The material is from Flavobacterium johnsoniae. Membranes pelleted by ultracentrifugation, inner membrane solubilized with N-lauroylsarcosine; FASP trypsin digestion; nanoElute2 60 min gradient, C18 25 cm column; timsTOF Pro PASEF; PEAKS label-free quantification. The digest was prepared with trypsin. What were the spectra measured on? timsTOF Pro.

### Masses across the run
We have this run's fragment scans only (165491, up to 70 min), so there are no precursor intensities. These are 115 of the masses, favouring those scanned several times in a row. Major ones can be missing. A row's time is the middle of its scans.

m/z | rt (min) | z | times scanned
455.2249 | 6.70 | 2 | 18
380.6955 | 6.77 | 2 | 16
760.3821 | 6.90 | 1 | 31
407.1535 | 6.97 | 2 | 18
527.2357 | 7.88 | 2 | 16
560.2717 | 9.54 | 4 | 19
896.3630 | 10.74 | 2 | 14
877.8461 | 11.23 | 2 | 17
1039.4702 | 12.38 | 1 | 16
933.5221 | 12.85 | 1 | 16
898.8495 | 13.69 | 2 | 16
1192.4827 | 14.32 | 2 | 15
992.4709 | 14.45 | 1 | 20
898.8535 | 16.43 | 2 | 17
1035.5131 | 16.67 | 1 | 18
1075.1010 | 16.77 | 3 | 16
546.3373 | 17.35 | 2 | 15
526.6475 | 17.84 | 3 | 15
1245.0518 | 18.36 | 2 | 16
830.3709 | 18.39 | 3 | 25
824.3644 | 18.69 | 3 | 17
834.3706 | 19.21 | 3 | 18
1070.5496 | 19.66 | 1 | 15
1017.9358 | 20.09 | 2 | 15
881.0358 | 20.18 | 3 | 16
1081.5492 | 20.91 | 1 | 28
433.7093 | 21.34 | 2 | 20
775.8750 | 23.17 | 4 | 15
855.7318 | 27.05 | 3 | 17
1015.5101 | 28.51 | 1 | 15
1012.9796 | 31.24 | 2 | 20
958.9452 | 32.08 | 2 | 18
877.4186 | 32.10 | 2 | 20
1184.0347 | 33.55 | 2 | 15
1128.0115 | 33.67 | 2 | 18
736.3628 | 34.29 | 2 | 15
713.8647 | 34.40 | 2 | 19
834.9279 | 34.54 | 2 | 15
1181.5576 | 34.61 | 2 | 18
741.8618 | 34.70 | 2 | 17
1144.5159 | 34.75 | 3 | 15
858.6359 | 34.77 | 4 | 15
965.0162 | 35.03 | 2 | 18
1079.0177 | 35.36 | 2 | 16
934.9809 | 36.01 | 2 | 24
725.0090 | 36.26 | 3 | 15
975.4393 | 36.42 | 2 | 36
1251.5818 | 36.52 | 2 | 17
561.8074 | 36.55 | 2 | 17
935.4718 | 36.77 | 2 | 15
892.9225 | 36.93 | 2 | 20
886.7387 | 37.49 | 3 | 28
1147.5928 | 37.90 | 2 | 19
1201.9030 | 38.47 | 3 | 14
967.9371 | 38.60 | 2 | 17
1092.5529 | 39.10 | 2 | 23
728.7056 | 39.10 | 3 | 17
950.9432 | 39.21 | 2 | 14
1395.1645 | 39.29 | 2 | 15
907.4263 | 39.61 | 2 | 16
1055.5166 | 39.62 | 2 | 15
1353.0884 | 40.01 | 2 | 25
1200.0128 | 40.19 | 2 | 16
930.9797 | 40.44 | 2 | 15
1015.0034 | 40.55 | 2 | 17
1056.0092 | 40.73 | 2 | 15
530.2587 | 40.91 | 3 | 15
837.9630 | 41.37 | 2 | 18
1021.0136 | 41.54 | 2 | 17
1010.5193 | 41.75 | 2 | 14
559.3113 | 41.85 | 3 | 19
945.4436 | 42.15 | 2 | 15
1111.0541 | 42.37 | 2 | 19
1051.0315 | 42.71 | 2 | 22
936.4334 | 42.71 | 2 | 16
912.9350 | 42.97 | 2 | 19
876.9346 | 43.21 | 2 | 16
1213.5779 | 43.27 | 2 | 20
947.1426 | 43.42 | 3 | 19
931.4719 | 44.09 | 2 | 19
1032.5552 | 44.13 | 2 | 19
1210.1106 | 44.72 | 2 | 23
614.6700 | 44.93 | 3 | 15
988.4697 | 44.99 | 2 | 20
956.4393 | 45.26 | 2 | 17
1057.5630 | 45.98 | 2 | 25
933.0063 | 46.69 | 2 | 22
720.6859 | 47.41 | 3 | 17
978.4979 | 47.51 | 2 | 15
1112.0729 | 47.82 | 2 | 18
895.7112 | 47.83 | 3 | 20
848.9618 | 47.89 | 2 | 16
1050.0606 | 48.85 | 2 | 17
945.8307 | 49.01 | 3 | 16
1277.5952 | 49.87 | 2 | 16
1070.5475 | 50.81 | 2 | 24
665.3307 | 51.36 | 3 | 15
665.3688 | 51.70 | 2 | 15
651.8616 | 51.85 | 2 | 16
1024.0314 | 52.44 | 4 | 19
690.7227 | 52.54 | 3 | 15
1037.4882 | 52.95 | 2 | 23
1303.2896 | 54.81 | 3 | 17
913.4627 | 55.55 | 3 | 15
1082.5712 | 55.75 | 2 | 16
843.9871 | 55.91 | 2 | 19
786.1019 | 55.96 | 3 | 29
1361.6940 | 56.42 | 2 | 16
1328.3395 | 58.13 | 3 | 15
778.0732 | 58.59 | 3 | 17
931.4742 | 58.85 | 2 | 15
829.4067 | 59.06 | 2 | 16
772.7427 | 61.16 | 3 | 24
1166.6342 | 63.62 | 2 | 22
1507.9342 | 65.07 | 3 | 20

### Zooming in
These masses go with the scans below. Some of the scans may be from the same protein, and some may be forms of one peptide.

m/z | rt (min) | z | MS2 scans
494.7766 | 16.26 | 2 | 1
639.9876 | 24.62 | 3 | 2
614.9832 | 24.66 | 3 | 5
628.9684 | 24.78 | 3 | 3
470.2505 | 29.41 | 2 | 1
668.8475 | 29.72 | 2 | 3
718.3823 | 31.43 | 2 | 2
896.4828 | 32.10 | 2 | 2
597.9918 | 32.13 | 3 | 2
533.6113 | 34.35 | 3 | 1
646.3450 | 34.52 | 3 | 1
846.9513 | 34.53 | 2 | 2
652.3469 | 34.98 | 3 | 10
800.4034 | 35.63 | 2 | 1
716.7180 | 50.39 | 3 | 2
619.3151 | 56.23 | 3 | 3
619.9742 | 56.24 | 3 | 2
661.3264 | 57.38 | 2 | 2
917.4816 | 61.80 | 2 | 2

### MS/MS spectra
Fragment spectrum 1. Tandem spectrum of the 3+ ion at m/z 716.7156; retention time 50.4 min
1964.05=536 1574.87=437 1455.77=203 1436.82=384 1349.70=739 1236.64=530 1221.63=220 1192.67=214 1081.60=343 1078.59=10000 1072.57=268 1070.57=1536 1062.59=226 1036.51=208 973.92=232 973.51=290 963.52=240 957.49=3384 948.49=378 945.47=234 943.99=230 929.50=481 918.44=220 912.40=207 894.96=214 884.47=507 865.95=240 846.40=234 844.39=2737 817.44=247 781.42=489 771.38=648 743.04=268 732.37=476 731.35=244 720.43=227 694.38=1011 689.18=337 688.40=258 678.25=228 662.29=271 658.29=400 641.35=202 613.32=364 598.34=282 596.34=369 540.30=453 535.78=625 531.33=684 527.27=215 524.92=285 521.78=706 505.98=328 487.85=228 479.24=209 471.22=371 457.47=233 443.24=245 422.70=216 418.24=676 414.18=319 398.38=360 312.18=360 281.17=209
Fragment ions:
y10+: 1078.59
b8+: 957.49
b7+: 844.39
b9+: 1070.57
y6+: 694.38
b12-H2O+: 1349.70
y5+: 531.33
y4+: 418.24
b9++: 535.78
b11-H2O+: 1236.64
y7+: 781.42
y11++: 596.34
b7-NH3++: 414.18
y9-H2O+: 963.52
b15++: 865.95
b17++: 943.99
b7++: 422.70
b9-NH3++: 527.27
b8++: 479.24
Candidate sequences:
* SVKDNWNILPSLSYIGVSR, probability 90%

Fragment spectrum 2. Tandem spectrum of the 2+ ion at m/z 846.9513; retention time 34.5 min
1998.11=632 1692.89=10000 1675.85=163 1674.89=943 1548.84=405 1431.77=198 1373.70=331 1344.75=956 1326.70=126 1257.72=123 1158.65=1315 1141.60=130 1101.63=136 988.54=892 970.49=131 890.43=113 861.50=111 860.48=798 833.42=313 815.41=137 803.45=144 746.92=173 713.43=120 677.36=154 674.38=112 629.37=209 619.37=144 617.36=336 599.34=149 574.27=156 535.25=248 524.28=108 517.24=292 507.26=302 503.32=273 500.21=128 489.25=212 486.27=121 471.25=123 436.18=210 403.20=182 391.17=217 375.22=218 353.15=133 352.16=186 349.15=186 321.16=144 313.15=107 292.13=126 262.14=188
Fragment ions:
parent+: 1692.89
y11+: 1158.65
y13+: 1344.75
y9+: 988.54
y8+: 860.48
y15+: 1548.84
y5+: 617.36
b9+: 833.42
a6+: 507.26
b6-H2O+: 517.24
y4+: 503.32
b6+: 535.25
b5+: 436.18
y12++: 629.37
b15+: 1431.77
y2+: 262.14
b4+: 349.15
b7-H2O+: 574.27
y7+: 803.45
b9-H2O+: 815.41
y10+: 1101.63
y12+: 1257.72
y9-NH3++: 486.27
b10+: 890.43
Candidate sequences:
* GSGFSVGLQGSVNKIDK, probability 99%

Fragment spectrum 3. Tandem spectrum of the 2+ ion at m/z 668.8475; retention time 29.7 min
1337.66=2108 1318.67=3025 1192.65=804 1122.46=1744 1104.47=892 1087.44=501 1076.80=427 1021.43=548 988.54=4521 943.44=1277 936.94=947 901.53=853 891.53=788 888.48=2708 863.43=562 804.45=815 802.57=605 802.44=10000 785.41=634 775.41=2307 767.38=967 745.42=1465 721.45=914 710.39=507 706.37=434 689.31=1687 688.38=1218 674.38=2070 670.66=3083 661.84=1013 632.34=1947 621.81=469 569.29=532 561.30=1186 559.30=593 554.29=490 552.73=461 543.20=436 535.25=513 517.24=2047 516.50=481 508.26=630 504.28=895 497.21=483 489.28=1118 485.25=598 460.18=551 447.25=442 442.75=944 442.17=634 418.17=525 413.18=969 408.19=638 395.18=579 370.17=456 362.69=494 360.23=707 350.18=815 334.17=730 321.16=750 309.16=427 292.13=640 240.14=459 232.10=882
Relative to scan 2, this peptide measures about 356.21 Da lighter. The peaks in common include scan 2's b6+. Moved by the same mass: that scan's y7+ to 447.25 (y4+ here), y8+ to 504.28 (y5+ here), y9+ to 632.34 (y6+ here), y10+ to 745.42 (y7+ here), y11+ to 802.44 (y8+ here).
Fragment ions:
y8+: 802.44
y10+: 988.54
b6-H2O+: 517.24
y6+: 632.34
y7+: 745.42
y9-NH3++: 442.75
y5+: 504.28
y12+: 1192.65
y3+: 360.23
internal SGF: 292.13
y8-NH3+: 785.41
y11-H2O++: 559.30
b5-H2O+: 418.17
b6+: 535.25
y4+: 447.25
Candidate sequences:
* GSGFSVGLQGSVNK, probability 99%

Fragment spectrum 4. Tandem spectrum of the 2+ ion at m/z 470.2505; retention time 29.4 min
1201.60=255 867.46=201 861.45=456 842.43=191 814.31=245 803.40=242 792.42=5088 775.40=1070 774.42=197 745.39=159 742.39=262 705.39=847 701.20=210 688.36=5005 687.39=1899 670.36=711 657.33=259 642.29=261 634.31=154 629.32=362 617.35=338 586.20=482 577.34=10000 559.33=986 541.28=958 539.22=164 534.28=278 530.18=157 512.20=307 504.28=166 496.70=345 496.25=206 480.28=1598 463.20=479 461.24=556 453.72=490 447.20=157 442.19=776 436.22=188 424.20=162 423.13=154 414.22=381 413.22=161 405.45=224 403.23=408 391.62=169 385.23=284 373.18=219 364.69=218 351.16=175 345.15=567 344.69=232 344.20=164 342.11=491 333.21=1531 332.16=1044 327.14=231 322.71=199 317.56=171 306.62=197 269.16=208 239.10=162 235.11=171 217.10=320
Fragment ions:
y5+: 577.34
y7+: 792.42
y6-NH3+: 688.36
y6-H2O+: 687.39
y4+: 480.28
y3+: 333.21
y7-NH3+: 775.40
internal PFS: 332.16
y5-H2O+: 559.33
y6+: 705.39
b3-H2O+: 345.15
parent-H2O++: 461.24
internal QPF: 373.18
y7-H2O+: 774.42
b2+: 235.11
y6-H2O++: 344.20
Candidate sequences:
* FSQPFSVK, probability 99%

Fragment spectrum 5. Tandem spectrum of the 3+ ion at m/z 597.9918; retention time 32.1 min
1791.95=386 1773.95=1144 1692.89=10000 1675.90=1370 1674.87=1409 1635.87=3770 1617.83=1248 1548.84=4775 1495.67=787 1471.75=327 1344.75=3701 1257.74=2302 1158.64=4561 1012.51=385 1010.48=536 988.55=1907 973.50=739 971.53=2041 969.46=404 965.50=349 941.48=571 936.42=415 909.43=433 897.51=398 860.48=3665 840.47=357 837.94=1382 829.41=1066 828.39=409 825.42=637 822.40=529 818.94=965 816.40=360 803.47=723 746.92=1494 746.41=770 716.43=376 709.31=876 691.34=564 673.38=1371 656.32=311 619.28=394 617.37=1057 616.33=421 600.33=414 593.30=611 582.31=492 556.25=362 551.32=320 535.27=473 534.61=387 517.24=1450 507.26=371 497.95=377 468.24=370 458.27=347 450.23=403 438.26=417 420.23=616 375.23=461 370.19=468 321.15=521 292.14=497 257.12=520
Relative to scan 2, the neutral mass is about 99.07 Da heavier. The peaks in common include that scan's y5+, y7+, y8+, y9+, y11+, y12+, y13+ and y15+.
Fragment ions:
y17+: 1692.89
y15+: 1548.84
y11+: 1158.64
y16+: 1635.87
y13+: 1344.75
y8+: 860.48
y12+: 1257.74
y9+: 988.55
b6-H2O+: 517.24
y17-H2O+: 1674.87
y17-H2O++: 837.94
y5+: 617.37
y14++: 746.41
y7+: 803.47
b8+: 691.34
y3+: 375.23
y5-NH3+: 600.33
y6+: 716.43
y10++: 551.32
Candidate sequences:
* VGSGFSVGLQGSVNKIDK, probability 99%

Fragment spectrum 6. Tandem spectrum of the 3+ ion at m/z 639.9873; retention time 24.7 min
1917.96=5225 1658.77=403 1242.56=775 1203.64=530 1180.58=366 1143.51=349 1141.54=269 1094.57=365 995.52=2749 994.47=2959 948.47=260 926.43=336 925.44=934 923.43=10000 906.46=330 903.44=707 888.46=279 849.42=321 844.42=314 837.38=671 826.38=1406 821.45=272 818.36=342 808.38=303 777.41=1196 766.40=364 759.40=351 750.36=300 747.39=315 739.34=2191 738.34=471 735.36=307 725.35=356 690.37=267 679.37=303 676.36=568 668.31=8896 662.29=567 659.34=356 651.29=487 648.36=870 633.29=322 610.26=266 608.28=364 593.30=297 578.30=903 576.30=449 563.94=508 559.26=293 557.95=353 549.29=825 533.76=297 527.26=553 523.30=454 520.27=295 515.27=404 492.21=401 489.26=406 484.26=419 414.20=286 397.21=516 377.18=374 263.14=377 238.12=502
Fragment ions:
y9+: 923.43
y6+: 668.31
y10+: 994.47
b8+: 995.52
y7+: 739.34
y8+: 826.38
b6+: 777.41
b5+: 676.36
b3-NH3+: 397.21
y6-NH3+: 651.29
b8-H2O++: 489.26
y3+: 377.18
b5-NH3+: 659.34
b6-H2O+: 759.40
b7-H2O+: 906.46
y8-H2O+: 808.38
y11+: 1141.54
Candidate sequences:
* IDK[+57.0215]YVTFAPSAPGHDSR, probability 55%
* [+57.0215]-IDKYVTFAPSAPGHDSR, probability 15%
The site of the modification is ambiguous.

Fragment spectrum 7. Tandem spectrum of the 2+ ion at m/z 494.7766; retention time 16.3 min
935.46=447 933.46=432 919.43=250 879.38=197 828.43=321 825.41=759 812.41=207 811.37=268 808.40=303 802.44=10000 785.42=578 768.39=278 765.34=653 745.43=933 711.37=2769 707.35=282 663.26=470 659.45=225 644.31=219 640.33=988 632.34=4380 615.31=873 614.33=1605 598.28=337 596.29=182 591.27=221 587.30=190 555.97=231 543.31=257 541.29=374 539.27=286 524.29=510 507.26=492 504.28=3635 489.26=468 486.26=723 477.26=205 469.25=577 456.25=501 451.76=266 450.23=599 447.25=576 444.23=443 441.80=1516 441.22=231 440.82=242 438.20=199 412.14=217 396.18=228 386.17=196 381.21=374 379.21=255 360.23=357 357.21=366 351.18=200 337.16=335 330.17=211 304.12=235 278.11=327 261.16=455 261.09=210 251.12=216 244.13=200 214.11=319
Against scan 3, this peptide measures about 348.14 Da lighter. The peaks in common include that scan's y3+, y4+, y5+, y6+, y7+ and y8+.
Fragment ions:
y8+: 802.44
y6+: 632.34
y5+: 504.28
b8-NH3+: 711.37
y6-H2O+: 614.33
y7+: 745.43
y6-NH3+: 615.31
b9-NH3+: 825.41
parent-NH3++: 486.26
y8-NH3+: 785.42
y4+: 447.25
b6-H2O+: 524.29
y2+: 261.16
b4+: 357.21
y3+: 360.23
b3+: 244.13
Candidate sequences:
* SVGLQGSVNK, probability 99%

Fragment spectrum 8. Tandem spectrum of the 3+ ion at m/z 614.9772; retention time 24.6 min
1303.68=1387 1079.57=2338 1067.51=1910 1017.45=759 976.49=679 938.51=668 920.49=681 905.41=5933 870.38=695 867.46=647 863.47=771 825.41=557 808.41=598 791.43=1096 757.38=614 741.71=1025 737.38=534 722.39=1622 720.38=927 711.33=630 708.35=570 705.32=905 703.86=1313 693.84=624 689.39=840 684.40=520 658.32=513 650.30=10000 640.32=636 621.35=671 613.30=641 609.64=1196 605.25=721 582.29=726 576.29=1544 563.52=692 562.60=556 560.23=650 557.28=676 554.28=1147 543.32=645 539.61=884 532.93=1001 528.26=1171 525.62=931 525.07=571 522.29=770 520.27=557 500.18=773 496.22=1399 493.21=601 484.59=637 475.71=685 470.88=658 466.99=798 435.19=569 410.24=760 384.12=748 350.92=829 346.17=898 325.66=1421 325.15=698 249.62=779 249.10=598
Fragment ions:
y6+: 650.30
y9+: 905.41
y6++: 325.66
y4+: 496.22
b6+: 720.38
b8-H2O+: 920.49
b8+: 938.51
b7+: 867.46
b4+: 520.27
Candidate sequences:
* IDKYVTFAPSAPGHDS[-18.0106]R, probability 20%
* IDKYVTFAPSAPGHD[-18.0106]SR, probability 20%
The site of the modification is ambiguous.

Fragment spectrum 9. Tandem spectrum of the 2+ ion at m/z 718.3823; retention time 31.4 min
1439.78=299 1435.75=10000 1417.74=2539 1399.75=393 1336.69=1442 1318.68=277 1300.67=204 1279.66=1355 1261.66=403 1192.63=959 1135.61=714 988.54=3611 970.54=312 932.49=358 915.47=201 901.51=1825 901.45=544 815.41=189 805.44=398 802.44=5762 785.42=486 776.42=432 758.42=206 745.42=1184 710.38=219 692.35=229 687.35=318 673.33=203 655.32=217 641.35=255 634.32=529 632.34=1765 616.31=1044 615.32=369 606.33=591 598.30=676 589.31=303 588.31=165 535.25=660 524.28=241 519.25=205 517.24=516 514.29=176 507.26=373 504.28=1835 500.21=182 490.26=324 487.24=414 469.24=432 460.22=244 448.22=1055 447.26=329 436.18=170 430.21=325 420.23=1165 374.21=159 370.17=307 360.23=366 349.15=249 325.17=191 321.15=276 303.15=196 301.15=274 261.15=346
Against scan 3, the neutral mass is about 99.07 Da heavier. Recurring here: that scan's y3+, y4+, y5+, y6+, y7+, y8+, y10+ and y12+. Shifted by that mass: scan 3's b6+ to 634.32 (b7+ here).
Fragment ions:
parent+: 1435.75
y8+: 802.44
y10+: 988.54
y5+: 504.28
y9+: 901.51
y6+: 632.34
y14+: 1336.69
y13+: 1279.66
y7+: 745.42
a5+: 420.23
b5+: 448.22
b7-H2O+: 616.31
y12+: 1192.63
y11+: 1135.61
b6+: 535.25
a7+: 606.33
b7+: 634.32
b6-H2O+: 517.24
y8-NH3+: 785.42
y13-H2O+: 1261.66
y6-NH3+: 615.32
y3+: 360.23
b10+: 932.49
y2+: 261.15
y4+: 447.26
b5-H2O+: 430.21
y10-H2O+: 970.54
y14-H2O+: 1318.68
b4+: 301.15
internal GSGF: 349.15
b8-H2O+: 673.33
b10-NH3+: 915.47
y12-NH3++: 588.31
Candidate sequences:
* VGSGFSVGLQGSVNK, probability 99%

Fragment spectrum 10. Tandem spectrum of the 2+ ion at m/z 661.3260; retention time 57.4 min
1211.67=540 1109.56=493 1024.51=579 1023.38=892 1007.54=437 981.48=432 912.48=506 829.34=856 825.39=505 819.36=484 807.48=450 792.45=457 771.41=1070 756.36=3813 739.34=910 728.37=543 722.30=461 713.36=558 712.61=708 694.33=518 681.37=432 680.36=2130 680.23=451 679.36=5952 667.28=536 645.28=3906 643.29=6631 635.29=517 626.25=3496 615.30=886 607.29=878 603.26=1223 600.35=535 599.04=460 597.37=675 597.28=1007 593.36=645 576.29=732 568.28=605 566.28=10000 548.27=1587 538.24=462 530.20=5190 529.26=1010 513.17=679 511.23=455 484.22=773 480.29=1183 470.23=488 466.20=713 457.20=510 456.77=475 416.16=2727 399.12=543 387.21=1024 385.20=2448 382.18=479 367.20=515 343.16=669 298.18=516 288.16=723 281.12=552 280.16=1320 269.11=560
Fragment ions:
y5+: 566.28
b5+: 643.29
y6+: 679.36
b4+: 530.20
b6+: 756.36
b5-NH3+: 626.25
b3+: 416.16
y5-H2O+: 548.27
b6-NH3+: 739.34
internal SLS: 288.16
b4-NH3+: 513.17
y2+: 269.11
a6+: 728.37
b3-NH3+: 399.12
y7+: 792.45
Candidate sequences:
* DNWNILPSLSY, probability 99%

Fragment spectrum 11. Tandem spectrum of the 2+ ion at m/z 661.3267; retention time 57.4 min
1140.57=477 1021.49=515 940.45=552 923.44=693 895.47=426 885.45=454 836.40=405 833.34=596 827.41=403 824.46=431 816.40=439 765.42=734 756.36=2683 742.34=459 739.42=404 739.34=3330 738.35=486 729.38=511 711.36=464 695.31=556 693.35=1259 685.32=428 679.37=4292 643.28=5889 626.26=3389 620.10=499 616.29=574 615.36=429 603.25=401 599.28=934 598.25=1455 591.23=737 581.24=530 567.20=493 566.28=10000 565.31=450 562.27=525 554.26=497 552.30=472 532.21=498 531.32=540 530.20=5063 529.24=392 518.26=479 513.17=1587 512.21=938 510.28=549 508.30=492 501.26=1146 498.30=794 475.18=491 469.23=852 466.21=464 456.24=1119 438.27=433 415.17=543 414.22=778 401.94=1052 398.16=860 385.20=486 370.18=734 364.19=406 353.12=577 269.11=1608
Same precursor as scan 10 and at about the same time. Shared peaks include scan 10's b4+, b5+, b6+, y2+, y5+ and y6+.
Fragment ions:
y5+: 566.28
b5+: 643.28
b4+: 530.20
y6+: 679.37
b5-NH3+: 626.26
b6-NH3+: 739.34
b6+: 756.36
y2+: 269.11
y4+: 469.23
b8+: 940.45
internal NWN: 415.17
internal PSLS: 385.20
b6-H2O+: 738.35
b10+: 1140.57
internal NILP: 438.27
y3-H2O+: 364.19
b7-NH3+: 836.40
Candidate sequences:
* DNWNILPSLSY, probability 99%

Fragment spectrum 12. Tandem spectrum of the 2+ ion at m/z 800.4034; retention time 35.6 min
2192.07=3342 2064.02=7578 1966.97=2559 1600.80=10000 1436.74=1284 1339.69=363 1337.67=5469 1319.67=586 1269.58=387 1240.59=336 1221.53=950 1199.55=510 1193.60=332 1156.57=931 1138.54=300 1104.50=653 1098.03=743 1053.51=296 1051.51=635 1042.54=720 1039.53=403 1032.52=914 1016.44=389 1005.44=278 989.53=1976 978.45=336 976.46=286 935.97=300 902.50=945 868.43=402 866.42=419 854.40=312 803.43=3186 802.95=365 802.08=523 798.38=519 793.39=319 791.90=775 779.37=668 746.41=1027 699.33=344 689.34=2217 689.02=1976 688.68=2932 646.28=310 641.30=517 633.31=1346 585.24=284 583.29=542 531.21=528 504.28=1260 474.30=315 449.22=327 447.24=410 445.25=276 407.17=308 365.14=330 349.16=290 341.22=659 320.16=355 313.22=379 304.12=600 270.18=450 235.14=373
Fragment ions:
y14+: 1337.67
y8+: 803.43
y10+: 989.53
y15+: 1436.74
y5+: 504.28
y7+: 746.41
y9+: 902.50
parent-NH3++: 791.90
b8-H2O+: 779.37
y14-H2O+: 1319.67
internal VGL: 270.18
a2+: 235.14
b3+: 320.16
b13+: 1240.59
y12+: 1193.60
b9+: 854.40
Candidate sequences:
* YVGSGFSVGLQ[+0.9840]GSVNK, probability 98%

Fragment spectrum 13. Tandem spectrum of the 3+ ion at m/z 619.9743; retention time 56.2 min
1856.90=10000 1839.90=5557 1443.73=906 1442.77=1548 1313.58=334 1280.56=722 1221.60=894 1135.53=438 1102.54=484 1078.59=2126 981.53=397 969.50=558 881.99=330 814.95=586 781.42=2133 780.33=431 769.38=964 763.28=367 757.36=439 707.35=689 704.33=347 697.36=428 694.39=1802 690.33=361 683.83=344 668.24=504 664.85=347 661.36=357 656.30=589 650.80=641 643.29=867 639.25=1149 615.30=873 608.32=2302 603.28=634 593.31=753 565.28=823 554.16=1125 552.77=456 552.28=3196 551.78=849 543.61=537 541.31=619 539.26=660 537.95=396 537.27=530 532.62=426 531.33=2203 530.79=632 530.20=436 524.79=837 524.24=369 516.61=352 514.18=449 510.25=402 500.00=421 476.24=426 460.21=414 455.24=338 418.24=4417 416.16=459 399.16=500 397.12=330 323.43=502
Fragment ions: none
Candidate sequences: no confident match

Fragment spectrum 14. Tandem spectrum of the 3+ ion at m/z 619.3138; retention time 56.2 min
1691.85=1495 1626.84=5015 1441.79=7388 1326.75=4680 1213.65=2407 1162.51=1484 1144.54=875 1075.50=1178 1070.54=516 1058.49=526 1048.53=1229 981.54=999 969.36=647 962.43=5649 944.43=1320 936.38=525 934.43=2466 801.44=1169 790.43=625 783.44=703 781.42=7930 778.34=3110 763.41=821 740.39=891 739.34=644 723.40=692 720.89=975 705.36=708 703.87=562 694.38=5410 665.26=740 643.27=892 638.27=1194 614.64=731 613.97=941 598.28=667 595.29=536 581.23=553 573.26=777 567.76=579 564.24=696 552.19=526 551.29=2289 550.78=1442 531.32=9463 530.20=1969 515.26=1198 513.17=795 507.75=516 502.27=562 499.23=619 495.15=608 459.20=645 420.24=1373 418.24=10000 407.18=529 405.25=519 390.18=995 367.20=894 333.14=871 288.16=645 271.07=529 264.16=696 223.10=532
Fragment ions: none
Candidate sequences: no reliable match

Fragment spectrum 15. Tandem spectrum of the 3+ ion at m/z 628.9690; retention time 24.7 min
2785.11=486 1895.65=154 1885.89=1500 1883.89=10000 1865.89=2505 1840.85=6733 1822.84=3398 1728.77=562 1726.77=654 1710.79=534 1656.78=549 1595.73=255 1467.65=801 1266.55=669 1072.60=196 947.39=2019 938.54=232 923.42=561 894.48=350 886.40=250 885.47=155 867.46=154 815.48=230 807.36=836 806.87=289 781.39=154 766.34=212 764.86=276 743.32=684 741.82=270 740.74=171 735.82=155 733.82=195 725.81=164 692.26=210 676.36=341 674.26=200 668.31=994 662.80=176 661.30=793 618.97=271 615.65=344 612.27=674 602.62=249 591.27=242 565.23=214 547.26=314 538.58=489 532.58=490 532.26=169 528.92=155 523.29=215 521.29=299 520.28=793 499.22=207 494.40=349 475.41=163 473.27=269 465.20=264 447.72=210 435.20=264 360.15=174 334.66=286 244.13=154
Fragment ions: none
Candidate sequences: no peptide assigned

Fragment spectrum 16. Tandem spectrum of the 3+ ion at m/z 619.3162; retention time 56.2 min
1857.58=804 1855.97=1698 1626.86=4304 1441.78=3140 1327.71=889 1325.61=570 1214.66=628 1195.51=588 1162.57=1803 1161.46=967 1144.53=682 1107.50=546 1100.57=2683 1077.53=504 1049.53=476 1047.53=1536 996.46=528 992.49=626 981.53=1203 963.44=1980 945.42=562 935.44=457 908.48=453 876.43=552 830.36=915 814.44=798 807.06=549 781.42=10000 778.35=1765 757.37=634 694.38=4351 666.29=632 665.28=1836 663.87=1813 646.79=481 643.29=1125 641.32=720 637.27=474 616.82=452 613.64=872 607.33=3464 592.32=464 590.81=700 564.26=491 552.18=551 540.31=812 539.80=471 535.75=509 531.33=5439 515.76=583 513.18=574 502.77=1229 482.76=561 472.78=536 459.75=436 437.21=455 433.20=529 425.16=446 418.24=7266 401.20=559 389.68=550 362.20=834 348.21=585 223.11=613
Fragment ions: none
Candidate sequences: none found

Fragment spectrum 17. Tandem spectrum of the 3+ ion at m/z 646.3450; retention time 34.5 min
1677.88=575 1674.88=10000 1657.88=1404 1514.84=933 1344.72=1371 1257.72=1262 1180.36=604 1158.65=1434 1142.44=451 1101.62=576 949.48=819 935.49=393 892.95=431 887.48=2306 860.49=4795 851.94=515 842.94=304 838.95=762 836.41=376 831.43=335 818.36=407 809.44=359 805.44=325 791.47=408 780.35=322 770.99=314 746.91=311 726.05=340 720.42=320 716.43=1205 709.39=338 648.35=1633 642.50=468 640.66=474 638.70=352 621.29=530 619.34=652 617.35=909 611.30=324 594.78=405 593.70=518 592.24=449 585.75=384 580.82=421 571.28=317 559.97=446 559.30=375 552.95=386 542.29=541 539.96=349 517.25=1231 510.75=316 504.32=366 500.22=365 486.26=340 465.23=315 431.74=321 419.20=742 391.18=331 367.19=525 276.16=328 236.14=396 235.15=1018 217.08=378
Fragment ions:
y17+: 1674.88
y8+: 860.49
y18++: 887.48
y11+: 1158.65
b17-H2O+: 1657.88
y12+: 1257.72
y6+: 716.43
a2+: 235.15
b10+: 949.48
y10+: 1101.62
parent-NH3+++: 640.66
y16++: 809.44
y16+++: 539.96
y9-NH3++: 486.26
Candidate sequences:
* YVGSGFS[-18.0106]VGLQGSVNKIDK, probability 45%
* YVGS[-18.0106]GFSVGLQGSVNKIDK, probability 40%
The site of the modification is ambiguous.

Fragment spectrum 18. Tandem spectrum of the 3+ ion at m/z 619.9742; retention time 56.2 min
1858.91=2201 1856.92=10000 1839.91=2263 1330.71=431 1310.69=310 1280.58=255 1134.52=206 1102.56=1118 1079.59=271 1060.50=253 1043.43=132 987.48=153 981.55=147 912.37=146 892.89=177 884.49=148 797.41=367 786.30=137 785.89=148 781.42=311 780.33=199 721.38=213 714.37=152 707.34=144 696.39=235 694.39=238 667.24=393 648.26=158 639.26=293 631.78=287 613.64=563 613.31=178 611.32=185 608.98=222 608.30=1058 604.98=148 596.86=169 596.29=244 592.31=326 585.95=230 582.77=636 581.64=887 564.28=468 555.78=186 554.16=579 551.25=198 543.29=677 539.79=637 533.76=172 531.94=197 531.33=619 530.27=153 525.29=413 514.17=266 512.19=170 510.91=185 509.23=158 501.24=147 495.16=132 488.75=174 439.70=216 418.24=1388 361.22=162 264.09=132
Fragment ions:
y4+: 418.24
y10++: 539.79
y5+: 531.33
b4+: 554.16
b5+: 667.24
y7+: 781.42
y6+: 694.39
b6+: 780.33
y3+: 361.22
y9+: 981.55
Candidate sequences:
* DNWNILPSLSYIGVSR plus an aluminium ion in place of three protons (+23.958 Da), site not determined, probability 40%

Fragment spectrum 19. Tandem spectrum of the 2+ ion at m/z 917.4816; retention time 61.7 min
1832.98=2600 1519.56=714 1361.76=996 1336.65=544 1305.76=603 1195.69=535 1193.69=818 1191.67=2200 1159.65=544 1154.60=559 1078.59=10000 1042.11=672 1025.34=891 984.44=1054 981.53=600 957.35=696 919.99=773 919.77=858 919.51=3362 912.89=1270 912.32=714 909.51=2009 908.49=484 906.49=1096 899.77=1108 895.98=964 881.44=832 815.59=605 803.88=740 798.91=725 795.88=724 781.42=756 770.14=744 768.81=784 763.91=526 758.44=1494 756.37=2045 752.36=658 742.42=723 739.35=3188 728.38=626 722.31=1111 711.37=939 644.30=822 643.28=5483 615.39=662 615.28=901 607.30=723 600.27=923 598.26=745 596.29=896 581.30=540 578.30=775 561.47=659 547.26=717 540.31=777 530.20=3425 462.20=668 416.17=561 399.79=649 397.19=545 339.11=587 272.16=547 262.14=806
Relative to scan 11, this peptide measures about 512.31 Da heavier. Shared peaks include scan 11's b4+, b5+ and b6+. Shifted by that mass: that scan's y2+ to 781.42 (y7+ here), y4+ to 981.53 (y9+ here), y5+ to 1078.59 (y10+ here), y6+ to 1191.67 (y11+ here).
Fragment ions:
y10+: 1078.59
b5+: 643.28
b4+: 530.20
b6-NH3+: 739.35
y11+: 1191.67
b6+: 756.37
y7+: 781.42
y9+: 981.53
Candidate sequences:
* DNWNILPSLSYIGVSR, probability 90%

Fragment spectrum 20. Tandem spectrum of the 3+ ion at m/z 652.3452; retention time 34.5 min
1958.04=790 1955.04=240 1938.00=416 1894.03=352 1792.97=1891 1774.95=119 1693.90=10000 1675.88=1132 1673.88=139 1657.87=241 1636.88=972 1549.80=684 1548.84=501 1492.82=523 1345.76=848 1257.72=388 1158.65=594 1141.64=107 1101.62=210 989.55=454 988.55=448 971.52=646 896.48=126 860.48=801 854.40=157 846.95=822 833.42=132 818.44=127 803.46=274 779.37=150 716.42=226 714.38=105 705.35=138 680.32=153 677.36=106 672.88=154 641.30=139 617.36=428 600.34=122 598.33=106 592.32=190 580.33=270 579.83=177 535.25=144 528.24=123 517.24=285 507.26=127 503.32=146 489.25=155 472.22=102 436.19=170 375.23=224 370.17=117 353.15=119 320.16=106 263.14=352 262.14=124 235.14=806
Relative to scan 5, the neutral mass is about 163.06 Da heavier. Recurring here: scan 5's y5+, y6+, y7+, y8+, y9+, y11+, y12+ and y15+. Shifted by that mass: scan 5's b8+ to 854.40 (b9+ here).
Fragment ions:
b17+: 1693.90
b17-H2O+: 1675.88
y17++: 846.95
a2+: 235.14
y8+: 860.48
y9-NH3+: 971.52
y11+: 1158.65
y15+: 1548.84
y9+ isotope: 989.55
y9+: 988.55
y5+: 617.36
y12+: 1257.72
b2+: 263.14
y7+: 803.46
y6+: 716.42
y3+: 375.23
y10+: 1101.62
y11++: 579.83
b9+: 854.40
y13++: 672.88
b8-H2O+: 779.37
y4+: 503.32
y16++: 818.44
y18++: 896.48
y2+: 262.14
y5-NH3+: 600.34
y18-NH3+: 1774.95
y11-NH3+: 1141.64
b3+: 320.16
Candidate sequences:
* YVGSGFSVGLQGSVNKIDK, probability 99%

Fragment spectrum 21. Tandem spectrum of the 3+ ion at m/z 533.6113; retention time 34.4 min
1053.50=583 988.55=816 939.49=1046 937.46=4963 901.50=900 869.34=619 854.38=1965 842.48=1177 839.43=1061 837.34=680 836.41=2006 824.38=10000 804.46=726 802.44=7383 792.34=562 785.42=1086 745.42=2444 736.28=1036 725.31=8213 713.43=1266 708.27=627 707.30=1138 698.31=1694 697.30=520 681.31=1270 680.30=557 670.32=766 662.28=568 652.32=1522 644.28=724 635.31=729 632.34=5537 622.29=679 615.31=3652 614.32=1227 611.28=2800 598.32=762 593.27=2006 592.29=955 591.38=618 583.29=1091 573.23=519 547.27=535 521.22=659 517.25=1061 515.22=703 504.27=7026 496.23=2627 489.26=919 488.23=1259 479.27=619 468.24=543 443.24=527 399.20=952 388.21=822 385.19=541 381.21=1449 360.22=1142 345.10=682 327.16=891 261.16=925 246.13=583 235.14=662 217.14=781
Against scan 12, this peptide measures about 0.98 Da lighter. The peaks in common include that scan's y5+. Shifted by that mass: scan 12's y7+ to 745.42, y8+ to 802.44, y9+ to 901.50, y10+ to 988.55.
Fragment ions:
y8+: 802.44
y5+: 504.27
y6+: 632.34
y6-NH3+: 615.31
b6+: 611.28
y7+: 745.42
b6-H2O+: 593.27
b7+: 698.31
y6-H2O+: 614.32
y3+: 360.22
a6+: 583.29
y8-NH3+: 785.42
y2+: 261.16
y9+: 901.50
y10+: 988.55
a7+: 670.32
a2+: 235.14
b7-H2O+: 680.30
Candidate sequences:
* YVGSGFSVGLQGSVNK, probability 99%

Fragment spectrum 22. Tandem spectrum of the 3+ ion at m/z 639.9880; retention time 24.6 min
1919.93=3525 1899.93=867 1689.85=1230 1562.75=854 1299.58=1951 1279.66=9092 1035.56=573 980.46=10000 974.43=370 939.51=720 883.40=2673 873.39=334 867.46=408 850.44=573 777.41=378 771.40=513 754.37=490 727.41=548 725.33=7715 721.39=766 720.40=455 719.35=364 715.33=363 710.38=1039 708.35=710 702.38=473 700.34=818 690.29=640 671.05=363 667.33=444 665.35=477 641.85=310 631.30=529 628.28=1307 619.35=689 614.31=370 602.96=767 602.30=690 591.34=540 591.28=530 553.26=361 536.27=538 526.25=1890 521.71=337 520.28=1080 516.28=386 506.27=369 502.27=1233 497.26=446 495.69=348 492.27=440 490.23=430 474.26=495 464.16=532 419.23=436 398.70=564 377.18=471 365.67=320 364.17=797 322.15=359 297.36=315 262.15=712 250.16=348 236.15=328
Fragment ions:
y9+: 980.46
y6+: 725.33
y8+: 883.40
y10++: 526.25
y5+: 628.28
b4-H2O+: 502.27
y15+: 1689.85
b4+: 520.28
y2+: 262.15
y16+++: 602.30
b5+: 619.35
b7-NH3+: 850.44
b9+: 1035.56
y7++: 398.70
y11-NH3++: 591.28
b14++: 771.40
b13-H2O++: 665.35
b6-H2O+: 702.38
y3+: 377.18
b6+: 720.40
internal VTFA: 419.23
b7+: 867.46
internal DKYV: 506.27
y4-H2O+: 553.26
Candidate sequences:
* IDKYVTFAPSAPGH[+57.0215]DSR, probability 75%

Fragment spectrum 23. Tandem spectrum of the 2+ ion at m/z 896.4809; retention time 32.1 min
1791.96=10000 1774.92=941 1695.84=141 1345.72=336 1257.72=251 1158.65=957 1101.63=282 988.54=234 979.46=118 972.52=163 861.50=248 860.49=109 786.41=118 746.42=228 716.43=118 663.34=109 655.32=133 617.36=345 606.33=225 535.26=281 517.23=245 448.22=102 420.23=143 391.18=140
Same neutral mass as scan 5, at another charge and at about the same time. Recurring here: that scan's y5+, y6+, y8+, y9+, y11+, y12+ and y14++.
Fragment ions:
parent+: 1791.96
y11+: 1158.65
y5+: 617.36
y10+: 1101.63
b6+: 535.26
y12+: 1257.72
b6-H2O+: 517.23
y9+: 988.54
y14++: 746.42
y6+: 716.43
b9-H2O+: 786.41
y8+: 860.49
b5+: 448.22
Candidate sequences:
* VGSGFSVGLQGSVNKIDK, probability 99%

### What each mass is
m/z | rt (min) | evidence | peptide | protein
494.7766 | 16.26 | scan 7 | SVGLQGSVNK | OmpA/MotB domain protein (A5FM39)
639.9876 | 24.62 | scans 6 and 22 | IDKYVTFAPSAPGH[+57.0215]DSR (uncertain) | OmpA/MotB domain protein (A5FM39), if the peptide is right
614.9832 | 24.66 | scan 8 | IDKYVTFAPSAPGHDS[-18.0106]R (only a guess) | OmpA/MotB domain protein (A5FM39), if the peptide is right
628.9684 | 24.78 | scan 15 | no label | -
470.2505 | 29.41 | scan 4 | FSQPFSVK | OmpA/MotB domain protein (A5FM39)
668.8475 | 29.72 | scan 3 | GSGFSVGLQGSVNK | OmpA/MotB domain protein (A5FM39)
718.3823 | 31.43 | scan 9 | VGSGFSVGLQGSVNK | OmpA/MotB domain protein (A5FM39)
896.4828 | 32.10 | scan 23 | VGSGFSVGLQGSVNKIDK | OmpA/MotB domain protein (A5FM39)
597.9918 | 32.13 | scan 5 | VGSGFSVGLQGSVNKIDK | OmpA/MotB domain protein (A5FM39)
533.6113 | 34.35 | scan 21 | YVGSGFSVGLQGSVNK | OmpA/MotB domain protein (A5FM39)
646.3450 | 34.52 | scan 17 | YVGSGFS[-18.0106]VGLQGSVNKIDK (site uncertain) | OmpA/MotB domain protein (A5FM39)
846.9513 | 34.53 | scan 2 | GSGFSVGLQGSVNKIDK | OmpA/MotB domain protein (A5FM39)
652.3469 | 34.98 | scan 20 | YVGSGFSVGLQGSVNKIDK | OmpA/MotB domain protein (A5FM39)
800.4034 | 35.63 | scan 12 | YVGSGFSVGLQ[+0.9840]GSVNK | OmpA/MotB domain protein (A5FM39)
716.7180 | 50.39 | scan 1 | SVKDNWNILPSLSYIGVSR | OmpA/MotB domain protein (A5FM39)
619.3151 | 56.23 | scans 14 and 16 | no label | -
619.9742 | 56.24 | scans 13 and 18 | DNWNILPSLSYIGVSR with an aluminium ion in place of three protons (+23.958 Da); the site is not settled (only a guess) | OmpA/MotB domain protein (A5FM39), if the peptide is right
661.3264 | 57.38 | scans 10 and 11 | DNWNILPSLSY | OmpA/MotB domain protein (A5FM39)
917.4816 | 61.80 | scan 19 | DNWNILPSLSYIGVSR | OmpA/MotB domain protein (A5FM39)

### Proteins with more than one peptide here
- Scans 1, 2, 3, 4, 5, 7, 9, 10, 11, 12, 17, 19, 20, 21 and 23: 11 peptides of OmpA/MotB domain protein (Fjoh_0697, A5FM39). These scans cover residues 54-96 of its 487 residues. Scans 6, 8, 18 and 22 may belong here too.